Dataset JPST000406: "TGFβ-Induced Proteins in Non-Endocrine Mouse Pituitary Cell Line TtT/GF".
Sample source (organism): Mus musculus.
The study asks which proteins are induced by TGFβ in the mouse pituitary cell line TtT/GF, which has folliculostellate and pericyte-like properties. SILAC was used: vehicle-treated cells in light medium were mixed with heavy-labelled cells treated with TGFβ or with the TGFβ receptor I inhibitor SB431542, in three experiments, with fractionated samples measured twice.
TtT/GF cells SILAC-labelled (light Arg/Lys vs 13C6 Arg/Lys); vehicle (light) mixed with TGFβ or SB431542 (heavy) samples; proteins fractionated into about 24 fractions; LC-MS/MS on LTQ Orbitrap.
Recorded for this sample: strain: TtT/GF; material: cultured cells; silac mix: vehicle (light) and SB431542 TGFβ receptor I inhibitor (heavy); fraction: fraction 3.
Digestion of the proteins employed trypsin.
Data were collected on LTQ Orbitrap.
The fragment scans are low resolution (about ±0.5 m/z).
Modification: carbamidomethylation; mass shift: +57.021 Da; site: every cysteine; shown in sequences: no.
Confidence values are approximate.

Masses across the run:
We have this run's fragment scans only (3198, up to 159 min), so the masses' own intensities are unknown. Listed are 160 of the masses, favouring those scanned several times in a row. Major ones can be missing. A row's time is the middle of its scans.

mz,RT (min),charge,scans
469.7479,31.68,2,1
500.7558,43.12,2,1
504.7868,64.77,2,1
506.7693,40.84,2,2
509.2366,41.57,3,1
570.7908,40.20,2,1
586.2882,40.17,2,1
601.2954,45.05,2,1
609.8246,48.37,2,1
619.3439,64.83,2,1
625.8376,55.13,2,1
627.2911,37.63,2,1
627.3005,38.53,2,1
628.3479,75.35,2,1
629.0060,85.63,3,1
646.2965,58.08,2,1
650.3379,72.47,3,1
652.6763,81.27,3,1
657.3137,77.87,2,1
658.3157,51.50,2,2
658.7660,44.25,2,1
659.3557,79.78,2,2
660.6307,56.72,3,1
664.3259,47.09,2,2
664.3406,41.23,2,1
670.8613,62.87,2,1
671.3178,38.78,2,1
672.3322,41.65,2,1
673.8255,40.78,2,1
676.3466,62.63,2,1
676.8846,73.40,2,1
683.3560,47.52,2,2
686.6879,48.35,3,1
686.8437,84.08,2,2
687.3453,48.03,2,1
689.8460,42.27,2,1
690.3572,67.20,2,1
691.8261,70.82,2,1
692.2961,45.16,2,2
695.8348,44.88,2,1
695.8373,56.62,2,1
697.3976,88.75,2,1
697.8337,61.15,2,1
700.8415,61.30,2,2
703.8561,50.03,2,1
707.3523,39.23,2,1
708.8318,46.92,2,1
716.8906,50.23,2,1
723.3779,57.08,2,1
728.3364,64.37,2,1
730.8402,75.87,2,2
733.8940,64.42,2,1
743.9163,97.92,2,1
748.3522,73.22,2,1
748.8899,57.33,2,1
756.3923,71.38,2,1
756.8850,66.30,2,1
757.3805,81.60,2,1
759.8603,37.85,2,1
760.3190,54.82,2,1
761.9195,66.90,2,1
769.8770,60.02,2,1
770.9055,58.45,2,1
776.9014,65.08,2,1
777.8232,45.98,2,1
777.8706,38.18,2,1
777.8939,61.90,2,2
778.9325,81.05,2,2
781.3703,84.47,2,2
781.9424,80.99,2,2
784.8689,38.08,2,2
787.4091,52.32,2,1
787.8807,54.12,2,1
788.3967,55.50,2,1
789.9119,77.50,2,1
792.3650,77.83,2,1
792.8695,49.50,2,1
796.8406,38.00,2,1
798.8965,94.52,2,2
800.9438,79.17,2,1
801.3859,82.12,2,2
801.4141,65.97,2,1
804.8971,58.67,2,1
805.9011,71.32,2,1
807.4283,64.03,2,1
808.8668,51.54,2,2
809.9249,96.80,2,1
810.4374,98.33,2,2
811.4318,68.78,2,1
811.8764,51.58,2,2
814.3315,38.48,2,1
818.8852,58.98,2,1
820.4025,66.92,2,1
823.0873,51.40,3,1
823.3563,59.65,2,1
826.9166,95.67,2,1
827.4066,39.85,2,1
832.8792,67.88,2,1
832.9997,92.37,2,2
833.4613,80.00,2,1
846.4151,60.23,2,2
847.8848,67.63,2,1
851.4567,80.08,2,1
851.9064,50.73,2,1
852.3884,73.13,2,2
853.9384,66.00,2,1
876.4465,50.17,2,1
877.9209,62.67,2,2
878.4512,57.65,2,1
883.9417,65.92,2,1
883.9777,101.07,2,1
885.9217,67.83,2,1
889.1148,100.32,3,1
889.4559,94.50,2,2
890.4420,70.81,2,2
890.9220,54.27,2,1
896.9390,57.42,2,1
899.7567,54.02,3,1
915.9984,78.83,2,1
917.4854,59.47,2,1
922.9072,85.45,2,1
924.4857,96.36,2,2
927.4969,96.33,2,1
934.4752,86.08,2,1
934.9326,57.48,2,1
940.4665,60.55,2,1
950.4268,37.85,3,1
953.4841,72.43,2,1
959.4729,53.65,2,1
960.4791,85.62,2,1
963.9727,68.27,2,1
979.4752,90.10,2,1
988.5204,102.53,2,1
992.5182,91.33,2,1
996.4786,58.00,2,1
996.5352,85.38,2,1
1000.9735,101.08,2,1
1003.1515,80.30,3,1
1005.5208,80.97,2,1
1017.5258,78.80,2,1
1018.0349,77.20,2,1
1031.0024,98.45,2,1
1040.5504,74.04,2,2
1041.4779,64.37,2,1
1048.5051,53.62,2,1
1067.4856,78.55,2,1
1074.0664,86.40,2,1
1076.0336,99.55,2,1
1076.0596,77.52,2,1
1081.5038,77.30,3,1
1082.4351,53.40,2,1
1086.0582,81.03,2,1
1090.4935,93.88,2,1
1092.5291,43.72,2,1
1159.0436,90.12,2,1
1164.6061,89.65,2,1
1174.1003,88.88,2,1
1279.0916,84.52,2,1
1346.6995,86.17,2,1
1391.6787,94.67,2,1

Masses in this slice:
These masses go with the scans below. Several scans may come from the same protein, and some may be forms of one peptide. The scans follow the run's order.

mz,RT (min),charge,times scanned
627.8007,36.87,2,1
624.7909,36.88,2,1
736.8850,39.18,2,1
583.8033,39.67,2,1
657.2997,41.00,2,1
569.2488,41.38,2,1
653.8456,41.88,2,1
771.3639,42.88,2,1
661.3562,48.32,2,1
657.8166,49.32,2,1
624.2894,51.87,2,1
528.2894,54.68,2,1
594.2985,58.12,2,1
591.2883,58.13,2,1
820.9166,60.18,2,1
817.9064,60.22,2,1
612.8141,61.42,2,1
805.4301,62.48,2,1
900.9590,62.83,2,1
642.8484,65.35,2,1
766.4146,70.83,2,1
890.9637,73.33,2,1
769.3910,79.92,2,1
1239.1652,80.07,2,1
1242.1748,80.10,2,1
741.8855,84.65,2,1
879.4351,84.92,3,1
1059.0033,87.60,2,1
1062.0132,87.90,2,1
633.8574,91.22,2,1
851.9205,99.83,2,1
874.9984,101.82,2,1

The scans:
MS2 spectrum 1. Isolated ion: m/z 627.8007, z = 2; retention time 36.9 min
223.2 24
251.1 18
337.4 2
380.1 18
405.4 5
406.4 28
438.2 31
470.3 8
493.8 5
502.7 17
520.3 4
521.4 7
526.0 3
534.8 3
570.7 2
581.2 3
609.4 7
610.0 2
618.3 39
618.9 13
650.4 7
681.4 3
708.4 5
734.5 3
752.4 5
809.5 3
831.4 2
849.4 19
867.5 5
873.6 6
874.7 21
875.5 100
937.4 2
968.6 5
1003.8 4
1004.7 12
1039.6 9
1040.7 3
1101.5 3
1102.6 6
Ions assigned: y4 406.4, y5 521.4, y6 650.4, y8 875.5, y8^2+ 438.2, y9 1004.7, y9^2+ 502.7, b2 251.1, b3 380.1, b6 734.5, b7 849.4, b10 1102.6, b7-H2O 831.4, a2 223.2, precursor-H2O^2+ 618.9
ID: SYEPQEDPGVK(+6.02) (99%)
From: Transaldolase (Taldo1, Q93092)

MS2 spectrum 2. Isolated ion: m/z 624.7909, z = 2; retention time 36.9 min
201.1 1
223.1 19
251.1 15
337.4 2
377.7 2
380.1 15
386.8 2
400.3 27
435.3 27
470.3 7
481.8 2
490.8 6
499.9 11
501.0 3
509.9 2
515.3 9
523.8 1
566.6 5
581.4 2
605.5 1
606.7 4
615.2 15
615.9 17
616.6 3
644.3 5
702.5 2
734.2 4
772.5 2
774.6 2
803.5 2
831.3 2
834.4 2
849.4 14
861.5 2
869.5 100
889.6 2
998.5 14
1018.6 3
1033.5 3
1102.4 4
Compared with scan 1, the neutral mass is about 6.02 Da lighter. The peaks in common include scan 1's b2, b3, b6, b7 and b10. Moved by the same mass, divided by the ion's charge: that scan's y4 to 400.3, y5 to 515.3, y6 to 644.3, y8 to 869.5, y8^2+ to 435.3.
Ions assigned: y4 400.3, y5 515.3, y6 644.3, y8 869.5, y8^2+ 435.3, y9 998.5, y9^2+ 499.9, b2 251.1, b3 380.1, b6 734.2, b7 849.4, b10 1102.4, y9-H2O^2+ 490.8, a2 223.1, precursor-H2O^2+ 615.9
ID: SYEPQEDPGVK (99%)
From: Transaldolase (Taldo1, Q93092)

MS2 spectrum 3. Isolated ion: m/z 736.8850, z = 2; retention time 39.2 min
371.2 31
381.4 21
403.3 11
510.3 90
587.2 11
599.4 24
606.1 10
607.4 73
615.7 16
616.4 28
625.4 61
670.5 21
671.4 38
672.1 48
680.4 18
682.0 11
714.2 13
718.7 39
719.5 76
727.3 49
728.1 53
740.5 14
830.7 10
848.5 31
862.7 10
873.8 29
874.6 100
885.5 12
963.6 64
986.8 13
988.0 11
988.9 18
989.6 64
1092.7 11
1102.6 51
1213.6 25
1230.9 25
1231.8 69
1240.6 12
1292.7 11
Ions assigned: none made
ID: no peptide assigned

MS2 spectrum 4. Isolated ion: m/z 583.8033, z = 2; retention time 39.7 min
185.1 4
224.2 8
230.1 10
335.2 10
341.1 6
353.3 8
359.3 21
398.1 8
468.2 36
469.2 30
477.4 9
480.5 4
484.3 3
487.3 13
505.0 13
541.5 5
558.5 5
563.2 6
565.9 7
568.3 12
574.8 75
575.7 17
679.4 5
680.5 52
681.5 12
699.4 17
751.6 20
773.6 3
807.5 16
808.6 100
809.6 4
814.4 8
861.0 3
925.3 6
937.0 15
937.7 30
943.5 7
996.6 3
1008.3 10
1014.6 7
Ions assigned: y2 224.2, y3 353.3, y4 468.2, y6 680.5, y7 751.6, y8 808.6, y9 937.7, y10 1008.3, y10^2+ 505.0, b3 230.1, b4 359.3, b6 487.3, b8 699.4, b9 814.4, b10 943.5, b11 1014.6, y3-H2O 335.2, b5-H2O 398.1, b7-H2O 568.3, b10-H2O 925.3, b11-H2O 996.6, precursor-H2O^2+ 574.8, y6 isotope 681.5, y8 isotope 809.6
ID: TGAEGAVLDEAK(+6.02) (99%)
From: Kinesin-1 heavy chain (Kif5b, Q61768) (or a close relative)

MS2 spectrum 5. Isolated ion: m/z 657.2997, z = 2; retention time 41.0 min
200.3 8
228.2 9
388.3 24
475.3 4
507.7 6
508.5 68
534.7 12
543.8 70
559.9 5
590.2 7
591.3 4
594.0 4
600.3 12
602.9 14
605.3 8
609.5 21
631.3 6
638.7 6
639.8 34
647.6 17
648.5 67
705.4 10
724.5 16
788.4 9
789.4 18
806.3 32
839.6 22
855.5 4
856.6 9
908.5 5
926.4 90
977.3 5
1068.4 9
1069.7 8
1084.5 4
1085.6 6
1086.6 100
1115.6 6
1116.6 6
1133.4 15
Ions assigned: y4 508.5, y5 609.5, y6 724.5, y7 839.6, y8 926.4, y9 1086.6, y9^2+ 543.8, y10^2+ 600.3, b2 228.2, b3 388.3, b4 475.3, b5 590.2, b6 705.4, b7 806.3, b10 1133.4, y8-H2O 908.5, y9-H2O 1068.4, b7-H2O 788.4, b7-NH3 789.4, b10-H2O 1115.6, a2 200.3, precursor-H2O^2+ 648.5
ID: NLCSDDTPMVR(+6.02) (99%)
From: Serine/threonine-protein phosphatase 2A 65 kDa regulatory subunit A alpha isoform (Ppp2r1a, Q76MZ3)

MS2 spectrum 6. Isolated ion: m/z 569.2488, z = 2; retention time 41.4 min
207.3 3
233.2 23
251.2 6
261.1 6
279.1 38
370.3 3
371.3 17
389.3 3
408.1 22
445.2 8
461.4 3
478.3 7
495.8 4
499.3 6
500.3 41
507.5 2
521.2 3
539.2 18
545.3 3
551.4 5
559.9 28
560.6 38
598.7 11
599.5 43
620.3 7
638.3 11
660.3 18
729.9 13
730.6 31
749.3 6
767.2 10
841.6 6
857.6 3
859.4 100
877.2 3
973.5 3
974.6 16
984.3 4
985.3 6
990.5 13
Ions assigned: y3 371.3, y4 500.3, y5 599.5, y6 730.6, y7 859.4, y8 974.6, b2 279.1, b3 408.1, b4 539.2, b5 638.3, b6 767.2, b8 985.3, b2-H2O 261.1, b4-H2O 521.2, b5-H2O 620.3, b6-H2O 749.3, precursor-H2O^2+ 560.6
ID: YDEMVESMK(+6.02) (99%)
From: 14-3-3 protein epsilon (Ywhae, P62259)

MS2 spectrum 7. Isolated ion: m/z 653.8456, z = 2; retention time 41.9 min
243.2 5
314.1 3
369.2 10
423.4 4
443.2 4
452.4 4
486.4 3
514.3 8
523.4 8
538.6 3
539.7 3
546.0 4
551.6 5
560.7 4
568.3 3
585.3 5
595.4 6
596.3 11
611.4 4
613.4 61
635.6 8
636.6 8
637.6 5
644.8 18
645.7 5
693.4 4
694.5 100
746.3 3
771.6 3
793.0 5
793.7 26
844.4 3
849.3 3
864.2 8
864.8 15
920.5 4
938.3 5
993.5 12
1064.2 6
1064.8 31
Ions assigned: y3 369.2, y6 694.5, y7 793.7, y8 864.2, y9 993.5, y10 1064.8, b2 243.2, b3 314.1, b4 443.2, b5 514.3, b6 613.4, b9 938.3, b6-H2O 595.4, b6-NH3 596.3, b9-H2O 920.5, a6 585.3, precursor-H2O^2+ 644.8
ID: LEAEAVPEVSEK(+6.02) (99%)
From: Glutaredoxin-3 (Glrx3, Q9CQM9)

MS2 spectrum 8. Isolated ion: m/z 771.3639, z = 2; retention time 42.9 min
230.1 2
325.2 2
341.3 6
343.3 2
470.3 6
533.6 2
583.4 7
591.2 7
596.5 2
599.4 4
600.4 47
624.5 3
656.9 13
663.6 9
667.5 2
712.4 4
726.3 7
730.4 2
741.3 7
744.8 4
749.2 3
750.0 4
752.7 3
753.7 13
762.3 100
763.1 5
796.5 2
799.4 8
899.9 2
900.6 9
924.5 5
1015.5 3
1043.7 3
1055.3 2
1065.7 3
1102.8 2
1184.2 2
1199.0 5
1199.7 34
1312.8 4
Ions assigned: y2 341.3, y3 470.3, y4 583.4, y5 712.4, y6 799.4, y7 900.6, y8 1015.5, y10 1199.7, y10^2+ 600.4, y11 1312.8, y11^2+ 656.9, b2 230.1, b3 343.3, b6-H2O 624.5, precursor-H2O^2+ 762.3
ID: QTLPSDTSELECR(+6.02) (99%)
From: Actin-binding protein WASF2 (Wasf2, Q8BH43)

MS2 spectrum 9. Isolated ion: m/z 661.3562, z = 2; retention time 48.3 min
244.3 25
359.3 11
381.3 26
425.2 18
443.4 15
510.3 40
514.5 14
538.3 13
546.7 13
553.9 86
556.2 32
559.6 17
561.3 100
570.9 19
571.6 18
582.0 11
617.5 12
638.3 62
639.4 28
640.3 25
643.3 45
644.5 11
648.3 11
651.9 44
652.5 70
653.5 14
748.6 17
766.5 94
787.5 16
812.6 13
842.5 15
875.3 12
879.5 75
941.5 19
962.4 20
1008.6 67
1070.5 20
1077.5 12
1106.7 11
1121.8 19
Ions assigned: y3 381.3, y4 510.3, y5 638.3, y6 766.5, y7 879.5, y8 1008.6, y9 1121.8, y9^2+ 561.3, b4 443.4, b5 556.2, b7 812.6, b8 941.5, b9 1070.5, b4-H2O 425.2, b5-H2O 538.3, precursor-H2O^2+ 652.5, y5 isotope 639.4
ID: SLLEIQQEEAR(+6.02) (99%)
From: GRB10-interacting GYF protein 2 (Gigyf2, Q6Y7W8)

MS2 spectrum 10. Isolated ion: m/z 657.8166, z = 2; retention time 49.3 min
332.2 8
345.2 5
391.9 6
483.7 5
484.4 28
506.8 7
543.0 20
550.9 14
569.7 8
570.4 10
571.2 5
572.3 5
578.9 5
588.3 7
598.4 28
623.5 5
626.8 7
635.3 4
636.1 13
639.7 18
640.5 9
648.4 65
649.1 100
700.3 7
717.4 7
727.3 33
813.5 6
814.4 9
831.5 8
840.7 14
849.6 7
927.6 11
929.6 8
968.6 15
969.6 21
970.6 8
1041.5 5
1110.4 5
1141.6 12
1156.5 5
Ions assigned: y4 484.4, y5 598.4, y6 727.3, y7 840.7, y8 927.6, y9 1041.5, y10 1156.5, y10^2+ 578.9, b6 588.3, b7 717.4, b8 831.5, b7-NH3 700.3, b8-H2O 813.5, b8-NH3 814.4, precursor-H2O^2+ 649.1
ID: SADNSLENPFSK(+6.02) (99%)
From: Disabled homolog 2 (Dab2, P98078)

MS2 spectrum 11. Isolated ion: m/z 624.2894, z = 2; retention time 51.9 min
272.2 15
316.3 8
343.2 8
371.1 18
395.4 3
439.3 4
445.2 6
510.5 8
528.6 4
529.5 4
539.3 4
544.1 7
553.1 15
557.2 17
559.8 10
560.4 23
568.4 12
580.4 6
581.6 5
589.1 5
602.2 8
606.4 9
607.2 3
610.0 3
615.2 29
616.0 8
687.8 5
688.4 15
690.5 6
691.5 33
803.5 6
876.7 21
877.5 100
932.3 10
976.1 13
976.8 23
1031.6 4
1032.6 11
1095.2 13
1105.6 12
Ions assigned: y2 316.3, y3 445.2, y4 560.4, y5 691.5, y6 877.5, y6^2+ 439.3, y8 1105.6, y9^2+ 589.1, b3 272.2, b4 371.1, b5 557.2, b6 688.4, b7 803.5, b8 932.3, b5-H2O 539.3, a4 343.2, a5 529.5, precursor-H2O^2+ 615.2
ID: AAEVWMDEYK(+6.02) (99%)
From: Polypeptide N-acetylgalactosaminyltransferase 2 (Galnt2, Q6PB93) (or a close relative)

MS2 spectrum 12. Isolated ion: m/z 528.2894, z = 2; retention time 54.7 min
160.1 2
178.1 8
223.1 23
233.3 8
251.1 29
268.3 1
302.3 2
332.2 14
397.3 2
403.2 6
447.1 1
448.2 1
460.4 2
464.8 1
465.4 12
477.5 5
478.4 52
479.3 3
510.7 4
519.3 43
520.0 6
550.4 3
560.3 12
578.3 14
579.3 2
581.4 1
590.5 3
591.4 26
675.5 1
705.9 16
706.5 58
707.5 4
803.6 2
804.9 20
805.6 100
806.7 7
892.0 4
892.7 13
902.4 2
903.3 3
Ions assigned: y2 268.3, y4 478.4, y5 591.4, y6 706.5, y7 805.6, y7^2+ 403.2, y8 892.7, b2 251.1, b4 465.4, b5 578.3, b6 675.5, b8 903.3, y4-H2O 460.4, b2-H2O 233.3, b3-H2O 332.2, b5-H2O 560.3, a2 223.1, a5 550.4, precursor-H2O^2+ 519.3, y4 isotope 479.3, b5 isotope 579.3, y6 isotope 707.5, y7 isotope 806.7
ID: YSVDIPLDK(+6.02) (99%)
From: Large ribosomal subunit protein eL27 (Rpl27, P61358)

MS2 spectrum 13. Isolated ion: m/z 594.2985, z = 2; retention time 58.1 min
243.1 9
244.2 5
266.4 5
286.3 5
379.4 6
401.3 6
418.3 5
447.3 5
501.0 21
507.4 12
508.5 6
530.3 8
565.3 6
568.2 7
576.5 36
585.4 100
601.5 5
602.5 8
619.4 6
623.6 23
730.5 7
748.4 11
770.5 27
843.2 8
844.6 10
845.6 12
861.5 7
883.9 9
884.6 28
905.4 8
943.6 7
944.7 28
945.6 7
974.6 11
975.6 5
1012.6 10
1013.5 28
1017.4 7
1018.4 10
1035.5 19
Ions assigned: y2 266.4, y3 379.4, y5 623.6, y6 770.5, y7 884.6, y8 1013.5, y8^2+ 507.4, b4 418.3, b5 565.3, b9 1035.5, b3-H2O 286.3, b4-NH3 401.3, b8-NH3 905.4, b9-H2O 1017.4, b9-NH3 1018.4, precursor-H2O^2+ 585.4
ID: SSENFDELLK(+6.02) (99%)
From: Cellular retinoic acid-binding protein 1 (Crabp1, P62965)

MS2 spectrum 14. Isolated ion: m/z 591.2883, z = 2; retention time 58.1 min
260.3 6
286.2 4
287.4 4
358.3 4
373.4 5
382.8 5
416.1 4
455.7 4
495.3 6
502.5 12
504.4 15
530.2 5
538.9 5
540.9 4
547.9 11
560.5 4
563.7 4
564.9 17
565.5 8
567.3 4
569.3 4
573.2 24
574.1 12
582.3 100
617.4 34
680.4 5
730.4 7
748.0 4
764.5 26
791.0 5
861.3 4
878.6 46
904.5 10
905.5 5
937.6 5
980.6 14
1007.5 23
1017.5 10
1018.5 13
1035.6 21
Against scan 13, the neutral mass is about 6.02 Da lighter. The peaks in common include scan 13's b9. Shifted by that mass: that scan's y2 to 260.3, y3 to 373.4, y5 to 617.4, y6 to 764.5, y7 to 878.6.
Ions assigned: y2 260.3, y3 373.4, y4 502.5, y5 617.4, y6 764.5, y6^2+ 382.8, y7 878.6, y8 1007.5, y8^2+ 504.4, y9^2+ 547.9, b6 680.4, b9 1035.6, y9-H2O^2+ 538.9, b3-H2O 286.2, b8-H2O 904.5, b9-H2O 1017.5, b9-NH3 1018.5, precursor-H2O^2+ 582.3
ID: SSENFDELLK (99%)
From: Cellular retinoic acid-binding protein 1 (Crabp1, P62965)

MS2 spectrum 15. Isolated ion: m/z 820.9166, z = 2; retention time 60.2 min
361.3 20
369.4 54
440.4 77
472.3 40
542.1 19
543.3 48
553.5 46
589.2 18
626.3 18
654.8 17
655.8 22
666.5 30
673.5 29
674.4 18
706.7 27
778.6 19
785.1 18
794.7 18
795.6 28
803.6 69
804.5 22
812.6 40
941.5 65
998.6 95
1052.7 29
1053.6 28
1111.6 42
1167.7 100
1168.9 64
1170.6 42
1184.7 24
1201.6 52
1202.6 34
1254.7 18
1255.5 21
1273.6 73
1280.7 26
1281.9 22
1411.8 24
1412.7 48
Ions assigned: y3 369.4, y4 440.4, y5 553.5, y6 666.5, y7 795.6, y9 1052.7, y10 1167.7, y11 1280.7, y12 1411.8, y12^2+ 706.7, b3 361.3, b5 589.2, b10 1201.6, b10-NH3 1184.7, b11-H2O 1254.7, y10 isotope 1168.9, b10 isotope 1202.6, y11 isotope 1281.9
ID: TQMLDQEELLASTR(+6.02) (99%)
From: Kinesin-1 heavy chain (Kif5b, Q61768)

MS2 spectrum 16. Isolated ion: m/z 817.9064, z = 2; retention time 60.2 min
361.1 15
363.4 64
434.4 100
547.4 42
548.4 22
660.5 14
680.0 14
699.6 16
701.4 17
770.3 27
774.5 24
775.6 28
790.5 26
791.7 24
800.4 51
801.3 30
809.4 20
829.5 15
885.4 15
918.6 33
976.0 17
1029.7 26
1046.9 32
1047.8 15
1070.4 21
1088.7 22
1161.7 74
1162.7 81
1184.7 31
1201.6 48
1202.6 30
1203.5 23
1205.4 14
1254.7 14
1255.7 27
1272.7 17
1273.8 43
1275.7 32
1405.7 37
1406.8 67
Compared with scan 15, this peptide measures about 6.02 Da lighter. Shared peaks include scan 15's b3 and b10. Moved by the same mass: that scan's y3 to 363.4, y4 to 434.4, y5 to 547.4, y6 to 660.5, y9 to 1046.9.
Ions assigned: y3 363.4, y4 434.4, y5 547.4, y6 660.5, y8 918.6, y9 1046.9, y10 1161.7, y12 1405.7, b3 361.1, b9 1088.7, b10 1201.6, b11 1272.7, y9-NH3 1029.7, b6-H2O 699.6, b7-NH3 829.5, b10-NH3 1184.7, b11-H2O 1254.7, b11-NH3 1255.7, y9 isotope 1047.8, b10 isotope 1202.6
ID: TQMLDQEELLASTR (99%)
From: Kinesin-1 heavy chain (Kif5b, Q61768)

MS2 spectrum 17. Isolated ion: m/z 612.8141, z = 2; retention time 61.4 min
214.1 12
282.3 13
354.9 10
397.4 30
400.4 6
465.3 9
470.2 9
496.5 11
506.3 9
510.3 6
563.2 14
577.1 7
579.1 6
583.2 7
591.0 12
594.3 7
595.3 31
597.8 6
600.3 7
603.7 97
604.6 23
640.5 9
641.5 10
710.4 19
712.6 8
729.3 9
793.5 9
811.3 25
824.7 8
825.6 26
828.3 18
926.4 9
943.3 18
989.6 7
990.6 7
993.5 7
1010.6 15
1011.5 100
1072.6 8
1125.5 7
Ions assigned: y2 282.3, y3 397.4, y4 496.5, y6 710.4, y7 825.6, y8 1011.5, y8^2+ 506.3, y9 1125.5, y9^2+ 563.2, b2 214.1, b3 400.4, b6 729.3, b7 828.3, b8 943.3, b9 1072.6, y8-H2O 993.5, b7-NH3 811.3, b8-NH3 926.4, precursor-H2O^2+ 603.7
ID: VNWDTLVDEK(+6.02) (99%)
From: Periplakin (Ppl, Q9R269)

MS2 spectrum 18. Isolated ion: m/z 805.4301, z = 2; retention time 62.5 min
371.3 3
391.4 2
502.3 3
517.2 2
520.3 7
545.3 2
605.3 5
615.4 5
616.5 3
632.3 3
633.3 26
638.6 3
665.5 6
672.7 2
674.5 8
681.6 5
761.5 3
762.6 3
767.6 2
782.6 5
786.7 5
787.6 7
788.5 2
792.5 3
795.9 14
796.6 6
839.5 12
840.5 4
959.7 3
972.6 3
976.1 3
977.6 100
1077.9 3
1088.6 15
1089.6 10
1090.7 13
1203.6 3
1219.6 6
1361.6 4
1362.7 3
Ions assigned: y9 977.6, y10 1090.7, y11 1219.6, y12^2+ 674.5, b3 391.4, b4 520.3, b5 633.3, b8 972.6, b4-H2O 502.3, b5-H2O 615.4, a5 605.3, precursor-H2O^2+ 796.6
ID: YVQELPLETDGALR(+6.02) (90%)
From: von Willebrand factor A domain-containing protein 5A (Vwa5a, Q99KC8)

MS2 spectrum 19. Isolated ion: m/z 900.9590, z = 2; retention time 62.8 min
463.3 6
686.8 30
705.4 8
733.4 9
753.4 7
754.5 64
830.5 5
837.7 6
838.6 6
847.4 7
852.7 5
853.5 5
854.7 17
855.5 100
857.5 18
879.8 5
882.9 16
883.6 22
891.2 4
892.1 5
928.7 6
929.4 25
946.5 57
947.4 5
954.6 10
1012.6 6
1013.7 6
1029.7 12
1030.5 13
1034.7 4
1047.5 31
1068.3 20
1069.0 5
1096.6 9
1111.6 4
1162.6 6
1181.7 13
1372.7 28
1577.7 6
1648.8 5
Ions assigned: y7 754.5, y8 855.5, y9 954.6, y10 1068.3, y11 1181.7, b6 733.4, b7 847.4, b8 946.5, b9 1047.5, b14 1577.7, b15 1648.8, b7-NH3 830.5, b8-H2O 928.7, b8-NH3 929.4, b9-H2O 1029.7, b9-NH3 1030.5, precursor-H2O^2+ 892.1, b8 isotope 947.4
ID: VYEEVLNVTPNDGFAK(+6.02) (99%)
From: Aspartyl/asparaginyl beta-hydroxylase (Asph, Q8BSY0)

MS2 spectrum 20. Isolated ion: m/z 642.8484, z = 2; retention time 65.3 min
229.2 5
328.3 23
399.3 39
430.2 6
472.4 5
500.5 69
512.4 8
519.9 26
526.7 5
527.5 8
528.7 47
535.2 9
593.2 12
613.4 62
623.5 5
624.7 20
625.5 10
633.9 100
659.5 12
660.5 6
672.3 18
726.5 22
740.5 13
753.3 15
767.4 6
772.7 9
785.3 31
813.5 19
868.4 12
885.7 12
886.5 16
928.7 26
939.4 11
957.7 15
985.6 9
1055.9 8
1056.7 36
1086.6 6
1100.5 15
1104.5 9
Ions assigned: y2 328.3, y3 399.3, y4 500.5, y5 613.4, y6 726.5, y7 813.5, y8 928.7, y9 1056.7, y9^2+ 528.7, b2 229.2, b4 472.4, b6 672.3, b7 785.3, b8 886.5, b10 1104.5, y9-H2O^2+ 519.9, b7-H2O 767.4, b8-H2O 868.4, b9-H2O 939.4, b10-H2O 1086.6, precursor-H2O^2+ 633.9
ID: VEQDSLLTAFR(+6.02) (99%)
From: Ataxin-10 (Atxn10, P28658)

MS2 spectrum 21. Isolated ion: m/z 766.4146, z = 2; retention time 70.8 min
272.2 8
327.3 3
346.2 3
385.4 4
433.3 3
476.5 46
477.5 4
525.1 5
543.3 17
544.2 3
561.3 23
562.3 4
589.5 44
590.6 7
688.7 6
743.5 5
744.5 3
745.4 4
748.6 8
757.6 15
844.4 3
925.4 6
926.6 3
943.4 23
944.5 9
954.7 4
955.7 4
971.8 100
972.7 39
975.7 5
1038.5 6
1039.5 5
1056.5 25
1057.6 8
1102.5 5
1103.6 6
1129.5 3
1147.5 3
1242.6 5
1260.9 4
Ions assigned: y4 476.5, y5 589.5, y6 688.7, y8 971.8, b3 346.2, b4 433.3, b5 561.3, b7 844.4, b8 943.4, b9 1056.5, y8-NH3 954.7, b5-H2O 543.3, b8-H2O 925.4, b9-H2O 1038.5, precursor-H2O^2+ 757.6, y4 isotope 477.5, b5 isotope 562.3, y5 isotope 590.6, b8 isotope 944.5, y8 isotope 972.7, b9 isotope 1057.6
ID: TDESQPWVLPVVR(+6.02) (99%)
From: Aspartate aminotransferase, cytoplasmic (Got1, P05201)

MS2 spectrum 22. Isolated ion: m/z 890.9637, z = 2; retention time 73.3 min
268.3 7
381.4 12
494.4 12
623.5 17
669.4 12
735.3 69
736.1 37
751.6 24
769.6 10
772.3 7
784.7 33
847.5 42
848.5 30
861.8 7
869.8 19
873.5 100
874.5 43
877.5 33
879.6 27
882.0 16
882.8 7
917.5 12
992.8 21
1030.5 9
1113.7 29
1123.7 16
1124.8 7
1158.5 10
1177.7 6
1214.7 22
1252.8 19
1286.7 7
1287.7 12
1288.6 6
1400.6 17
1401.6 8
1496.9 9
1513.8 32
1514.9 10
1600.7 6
Ions assigned: y2 268.3, y3 381.4, y4 494.4, y5 623.5, y6 751.6, y7 879.6, y8 992.8, y9 1123.7, y10 1252.8, b9 1030.5, b11 1287.7, b12 1400.6, b13 1513.8, b14 1600.7, y7-H2O 861.8, b7-NH3 772.3, b13-NH3 1496.9, precursor-H2O^2+ 882.0, precursor-NH3^2+ 882.8, y9 isotope 1124.8, b11 isotope 1288.6, b12 isotope 1401.6, b13 isotope 1514.9
ID: LNATEEMLQQELLSR(+6.02) (99%)
From: Liprin-beta-1 (Ppfibp1, Q8C8U0)

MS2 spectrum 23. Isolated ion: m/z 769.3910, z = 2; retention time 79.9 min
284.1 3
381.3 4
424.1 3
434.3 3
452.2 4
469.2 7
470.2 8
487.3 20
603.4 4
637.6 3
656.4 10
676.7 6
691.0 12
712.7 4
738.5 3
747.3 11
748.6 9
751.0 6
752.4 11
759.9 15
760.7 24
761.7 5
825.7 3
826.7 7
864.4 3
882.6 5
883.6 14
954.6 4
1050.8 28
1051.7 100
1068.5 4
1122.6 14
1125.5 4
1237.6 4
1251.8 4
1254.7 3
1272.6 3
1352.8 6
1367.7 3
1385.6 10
Ions assigned: y5 656.4, y7 826.7, y8 883.6, y9 954.6, y10 1051.7, y11 1122.6, y12 1237.6, y13 1352.8, b5 487.3, b10 882.6, b11 1068.5, b12 1125.5, b13 1272.6, b14 1385.6, b3-NH3 284.1, b5-H2O 469.2, b9-NH3 752.4, b10-H2O 864.4, b13-H2O 1254.7, b14-H2O 1367.7, b5-NH3 or y4 470.2, precursor-H2O^2+ 760.7
ID: GQDDAPAGGIWGFIK(+6.02) (99%)
From: Protein PRRC1 (Prrc1, Q3UPH1)

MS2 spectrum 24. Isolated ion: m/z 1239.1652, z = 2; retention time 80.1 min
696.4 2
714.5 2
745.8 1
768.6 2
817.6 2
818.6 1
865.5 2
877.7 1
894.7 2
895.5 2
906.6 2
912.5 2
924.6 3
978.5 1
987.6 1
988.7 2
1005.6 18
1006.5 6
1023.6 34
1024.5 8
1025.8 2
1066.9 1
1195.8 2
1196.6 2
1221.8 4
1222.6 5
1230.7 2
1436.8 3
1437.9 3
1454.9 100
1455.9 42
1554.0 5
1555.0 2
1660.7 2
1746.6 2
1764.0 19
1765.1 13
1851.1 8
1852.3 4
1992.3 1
Ions assigned: y7 817.6, y14 1454.9, y15 1554.0, y17 1764.0, y18 1851.1, b10 924.6, b11 1023.6, y14-H2O 1436.8, y14-NH3 1437.9, b8-H2O 696.4, b10-H2O 906.6, b11-H2O 1005.6, b14-H2O 1230.7, y7 isotope 818.6, b11 isotope 1024.5, y14 isotope 1455.9, y15 isotope 1555.0, y17 isotope 1765.1, y18 isotope 1852.3
ID: GIEGAQASPLVPGAGEIINTDNIIK (90%)
From: ATP-binding cassette sub-family D member 3 (Abcd3, P55096)

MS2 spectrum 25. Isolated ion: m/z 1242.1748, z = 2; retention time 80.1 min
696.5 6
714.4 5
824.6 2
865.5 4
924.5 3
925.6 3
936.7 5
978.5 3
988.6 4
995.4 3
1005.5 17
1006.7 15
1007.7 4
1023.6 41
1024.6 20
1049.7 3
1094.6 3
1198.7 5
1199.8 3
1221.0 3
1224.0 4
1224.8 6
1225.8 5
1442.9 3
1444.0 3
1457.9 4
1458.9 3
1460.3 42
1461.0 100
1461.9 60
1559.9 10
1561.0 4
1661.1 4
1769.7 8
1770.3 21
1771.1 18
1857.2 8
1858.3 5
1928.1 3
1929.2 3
Against scan 24, the neutral mass is about 6.02 Da heavier. The peaks in common include scan 24's b10 and b11. Shifted by that mass: scan 24's y14 to 1461.0, y15 to 1559.9, y17 to 1770.3, y18 to 1857.2.
Ions assigned: y8 936.7, y9 1049.7, y14 1461.0, y15 1559.9, y17 1770.3, y18 1857.2, y19 1928.1, b8 714.4, b10 924.5, b11 1023.6, b18 1661.1, y14-H2O 1442.9, b8-H2O 696.5, b11-H2O 1005.5, b11 isotope 1024.6, y14-H2O isotope 1444.0, y14 isotope 1461.9, y15 isotope 1561.0, y17 isotope 1771.1, y18 isotope 1858.3, y19 isotope 1929.2
ID: GIEGAQASPLVPGAGEIINTDNIIK(+6.02) (90%)
From: ATP-binding cassette sub-family D member 3 (Abcd3, P55096)

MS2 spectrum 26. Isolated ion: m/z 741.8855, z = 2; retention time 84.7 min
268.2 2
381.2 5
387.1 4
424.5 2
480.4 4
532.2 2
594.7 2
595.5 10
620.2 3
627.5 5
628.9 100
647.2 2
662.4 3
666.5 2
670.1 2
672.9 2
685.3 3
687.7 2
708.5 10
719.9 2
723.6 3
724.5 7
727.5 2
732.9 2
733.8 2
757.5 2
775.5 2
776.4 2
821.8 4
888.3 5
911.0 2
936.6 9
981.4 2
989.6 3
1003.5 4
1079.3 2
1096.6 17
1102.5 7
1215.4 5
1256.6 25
Ions assigned: y2 268.2, y3 381.2, y4 480.4, y5 595.5, y6 708.5, y8 936.6, y9 1096.6, y10 1256.6, y10^2+ 628.9, y11^2+ 685.3, b3 387.1, b5 662.4, b6 775.5, b7 888.3, b8 1003.5, b9 1102.5, b10 1215.4
ID: LICCDILDVLDK(+6.02) (99%)
From: 14-3-3 protein epsilon (Ywhae, P62259)

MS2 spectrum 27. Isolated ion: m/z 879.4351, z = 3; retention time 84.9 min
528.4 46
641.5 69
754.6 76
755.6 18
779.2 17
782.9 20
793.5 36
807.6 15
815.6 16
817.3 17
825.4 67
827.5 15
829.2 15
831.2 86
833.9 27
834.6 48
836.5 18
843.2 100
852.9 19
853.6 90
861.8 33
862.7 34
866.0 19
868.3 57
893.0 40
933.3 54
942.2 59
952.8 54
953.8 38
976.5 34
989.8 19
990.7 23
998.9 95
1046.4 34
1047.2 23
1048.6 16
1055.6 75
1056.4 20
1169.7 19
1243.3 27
Ions assigned: y4 528.4, y5 641.5, y6 754.6, y7 853.6, y8 952.8, y14^2+ 782.9, y15^2+ 831.2, b9 976.5, b15^2+ 793.5, b16^2+ 843.2, b18^2+ 942.2, b19^2+ 998.9, b16-H2O^2+ 833.9, y6 isotope 755.6, y8 isotope 953.8
ID: IYSHDGTDSPPDANDVVVILNNFK(+6.02) (90%)
From: UDP-glucose:glycoprotein glucosyltransferase 1 (Uggt1, Q6P5E4)

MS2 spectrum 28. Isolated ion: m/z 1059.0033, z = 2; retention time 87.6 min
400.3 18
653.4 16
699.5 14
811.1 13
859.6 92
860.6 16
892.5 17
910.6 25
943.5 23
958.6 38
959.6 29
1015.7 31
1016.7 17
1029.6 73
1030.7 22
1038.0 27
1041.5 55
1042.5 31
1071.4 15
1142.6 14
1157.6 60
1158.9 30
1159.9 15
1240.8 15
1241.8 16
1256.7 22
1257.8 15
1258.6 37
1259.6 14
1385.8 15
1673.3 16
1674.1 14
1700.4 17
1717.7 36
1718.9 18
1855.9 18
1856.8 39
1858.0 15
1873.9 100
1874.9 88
Ions assigned: y4 400.3, y7 699.5, y8 859.6, y9 958.6, y10 1029.6, y11 1157.6, y12 1256.7, y13 1385.8, b11 1258.6, b15 1717.7, b17 1873.9, b8-NH3 943.5, b10-NH3 1142.6, b17-H2O 1855.9, b17-NH3 1856.8, y8 isotope 860.6, y9 isotope 959.6, y10 isotope 1030.7, y12 isotope 1257.8, b11 isotope 1259.6, b15 isotope 1718.9, b17-NH3 isotope 1858.0, b17 isotope 1874.9
ID: NSEICQEVQAVCDALGVPK (99%)
From: Protein FAM98B (Fam98b, Q80VD1)

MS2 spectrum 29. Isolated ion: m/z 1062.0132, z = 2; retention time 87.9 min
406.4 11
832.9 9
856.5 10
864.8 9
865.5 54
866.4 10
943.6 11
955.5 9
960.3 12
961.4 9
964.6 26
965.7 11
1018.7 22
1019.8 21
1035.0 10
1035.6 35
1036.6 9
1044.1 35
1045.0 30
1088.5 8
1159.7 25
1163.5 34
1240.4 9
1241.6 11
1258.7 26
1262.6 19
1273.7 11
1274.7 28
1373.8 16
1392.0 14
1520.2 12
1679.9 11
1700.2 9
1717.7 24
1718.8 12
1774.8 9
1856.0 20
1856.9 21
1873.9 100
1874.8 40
Relative to scan 28, this peptide measures about 6.02 Da heavier. Shared peaks include that scan's b11, b15 and b17. Moved by the same mass: that scan's y4 to 406.4, y8 to 865.5, y9 to 964.6, y10 to 1035.6, y11 to 1163.5.
Ions assigned: y4 406.4, y8 865.5, y9 964.6, y10 1035.6, y11 1163.5, y12 1262.6, y13 1392.0, y15 1679.9, b8 960.3, b9 1088.5, b10 1159.7, b11 1258.7, b15 1717.7, b16 1774.8, b17 1873.9, y10-NH3 1018.7, y13-H2O 1373.8, b8-NH3 943.6, b11-NH3 1241.6, b17-H2O 1856.0, y8 isotope 866.4, b8 isotope 961.4, y9 isotope 965.7, y10 isotope 1036.6, b15 isotope 1718.8, b17 isotope 1874.8
ID: NSEICQEVQAVCDALGVPK(+6.02) (99%)
From: Protein FAM98B (Fam98b, Q80VD1)

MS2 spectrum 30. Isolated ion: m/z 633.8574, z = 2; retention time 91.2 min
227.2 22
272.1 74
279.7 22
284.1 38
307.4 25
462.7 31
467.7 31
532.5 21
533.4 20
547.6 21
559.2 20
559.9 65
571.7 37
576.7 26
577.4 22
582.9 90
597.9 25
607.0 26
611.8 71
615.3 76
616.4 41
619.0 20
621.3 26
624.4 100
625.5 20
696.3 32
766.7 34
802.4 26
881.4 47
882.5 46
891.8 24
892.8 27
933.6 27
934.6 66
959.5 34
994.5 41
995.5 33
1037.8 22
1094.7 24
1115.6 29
Ions assigned: y2 284.1, y6 696.3, y9 995.5, y10 1094.7, y10^2+ 547.6, b3 272.1, precursor-H2O^2+ 624.4
ID: TAVLDAIDALMK(+6.02) (99%)
From: Ran GTPase-activating protein 1 (Rangap1, P46061)

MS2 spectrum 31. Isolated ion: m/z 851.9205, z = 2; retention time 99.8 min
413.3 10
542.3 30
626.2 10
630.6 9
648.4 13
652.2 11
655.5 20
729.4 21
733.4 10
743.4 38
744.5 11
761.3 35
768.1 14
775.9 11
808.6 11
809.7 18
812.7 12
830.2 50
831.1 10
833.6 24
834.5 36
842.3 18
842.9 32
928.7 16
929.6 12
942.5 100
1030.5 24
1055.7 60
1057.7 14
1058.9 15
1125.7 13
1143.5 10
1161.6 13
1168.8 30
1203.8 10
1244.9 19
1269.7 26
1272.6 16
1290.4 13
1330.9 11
Ions assigned: y3 413.3, y4 542.3, y5 655.5, y8 942.5, y9 1055.7, y10 1168.8, y11 1269.7, b6 648.4, b7 761.3, b11 1161.6, b12 1290.4, b7-H2O 743.4, b10-H2O 1030.5, b11-H2O 1143.5, b12-H2O 1272.6, a7 733.4, precursor-H2O^2+ 842.9, b7-H2O isotope 744.5
ID: CSDATLLSSLLEEMK(+6.02) (99%)
From: AP-3 complex subunit delta-1 (Ap3d1, O54774)

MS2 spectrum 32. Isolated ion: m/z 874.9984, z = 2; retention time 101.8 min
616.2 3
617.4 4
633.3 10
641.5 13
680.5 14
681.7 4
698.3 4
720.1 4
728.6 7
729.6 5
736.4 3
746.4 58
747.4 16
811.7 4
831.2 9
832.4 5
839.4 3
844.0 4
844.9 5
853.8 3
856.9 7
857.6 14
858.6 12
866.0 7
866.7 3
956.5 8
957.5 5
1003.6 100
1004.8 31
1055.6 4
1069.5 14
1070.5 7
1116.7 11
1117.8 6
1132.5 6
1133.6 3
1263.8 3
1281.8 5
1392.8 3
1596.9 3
Ions assigned: y6 680.5, y9 1003.6, y10 1116.7, y11 1263.8, y12 1392.8, b5 633.3, b6 746.4, b8 956.5, b9 1069.5, b14 1596.9, b5-NH3 616.2, b6 isotope 747.4, b8 isotope 957.5, y9 isotope 1004.8, b9 isotope 1070.5, y10 isotope 1117.8
ID: DLQEFIPLINQITAK(+6.02) (99%)
From: Exportin-T (Xpot, Q9CRT8)

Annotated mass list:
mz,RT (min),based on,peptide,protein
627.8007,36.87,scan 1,SYEPQEDPGVK(+6.02),Taldo1
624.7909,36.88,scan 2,SYEPQEDPGVK,Taldo1
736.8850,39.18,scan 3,unknown,-
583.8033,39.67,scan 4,TGAEGAVLDEAK(+6.02),Kif5b (or a close relative)
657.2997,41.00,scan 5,NLCSDDTPMVR(+6.02),Ppp2r1a
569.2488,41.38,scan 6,YDEMVESMK(+6.02),Ywhae
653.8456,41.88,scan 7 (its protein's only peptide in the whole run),LEAEAVPEVSEK(+6.02),Glrx3 (rests on one peptide)
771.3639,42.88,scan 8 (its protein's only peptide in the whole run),QTLPSDTSELECR(+6.02),Wasf2 (rests on one peptide)
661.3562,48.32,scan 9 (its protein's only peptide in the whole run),SLLEIQQEEAR(+6.02),Gigyf2 (rests on one peptide)
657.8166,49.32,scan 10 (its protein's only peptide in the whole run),SADNSLENPFSK(+6.02),Dab2 (rests on one peptide)
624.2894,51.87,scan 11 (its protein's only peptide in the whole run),AAEVWMDEYK(+6.02),Galnt2 (or a close relative) (rests on one peptide)
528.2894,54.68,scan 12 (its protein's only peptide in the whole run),YSVDIPLDK(+6.02),Rpl27 (rests on one peptide)
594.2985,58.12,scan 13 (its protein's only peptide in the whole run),SSENFDELLK(+6.02),Crabp1 (rests on one peptide)
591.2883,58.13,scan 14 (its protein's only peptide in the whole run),SSENFDELLK,Crabp1 (rests on one peptide)
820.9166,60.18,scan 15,TQMLDQEELLASTR(+6.02),Kif5b
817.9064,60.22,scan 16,TQMLDQEELLASTR,Kif5b
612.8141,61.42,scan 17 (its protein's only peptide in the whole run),VNWDTLVDEK(+6.02),Ppl (rests on one peptide)
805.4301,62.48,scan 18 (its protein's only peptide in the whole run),YVQELPLETDGALR(+6.02),Vwa5a (rests on one peptide)
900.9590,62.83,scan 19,VYEEVLNVTPNDGFAK(+6.02),Asph
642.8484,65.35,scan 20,VEQDSLLTAFR(+6.02),Atxn10
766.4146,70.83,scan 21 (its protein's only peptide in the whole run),TDESQPWVLPVVR(+6.02),Got1 (rests on one peptide)
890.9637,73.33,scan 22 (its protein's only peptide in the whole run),LNATEEMLQQELLSR(+6.02),Ppfibp1 (rests on one peptide)
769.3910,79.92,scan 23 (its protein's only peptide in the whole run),GQDDAPAGGIWGFIK(+6.02),Prrc1 (rests on one peptide)
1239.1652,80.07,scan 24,GIEGAQASPLVPGAGEIINTDNIIK,Abcd3
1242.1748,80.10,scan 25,GIEGAQASPLVPGAGEIINTDNIIK(+6.02),Abcd3
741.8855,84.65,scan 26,LICCDILDVLDK(+6.02),Ywhae
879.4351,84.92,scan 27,IYSHDGTDSPPDANDVVVILNNFK(+6.02),Uggt1
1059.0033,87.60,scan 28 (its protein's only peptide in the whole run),NSEICQEVQAVCDALGVPK,Fam98b (rests on one peptide)
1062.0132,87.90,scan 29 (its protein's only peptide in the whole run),NSEICQEVQAVCDALGVPK(+6.02),Fam98b (rests on one peptide)
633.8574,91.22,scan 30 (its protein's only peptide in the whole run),TAVLDAIDALMK(+6.02),Rangap1 (rests on one peptide)
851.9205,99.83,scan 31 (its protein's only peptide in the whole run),CSDATLLSSLLEEMK(+6.02),Ap3d1 (rests on one peptide)
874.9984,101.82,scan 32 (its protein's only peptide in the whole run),DLQEFIPLINQITAK(+6.02),Xpot (rests on one peptide)

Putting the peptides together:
- Scans 4, 15 and 16: 2 peptides of Kinesin-1 heavy chain (Kif5b, Q61768). These scans cover residues 241-252 and 451-464 of its 963 residues. 1 of the peptides could also come from a close relative.
- Scans 6 and 26: 2 peptides of 14-3-3 protein epsilon (Ywhae, P62259). These scans cover residues 20-28 and 95-106 of its 255 residues.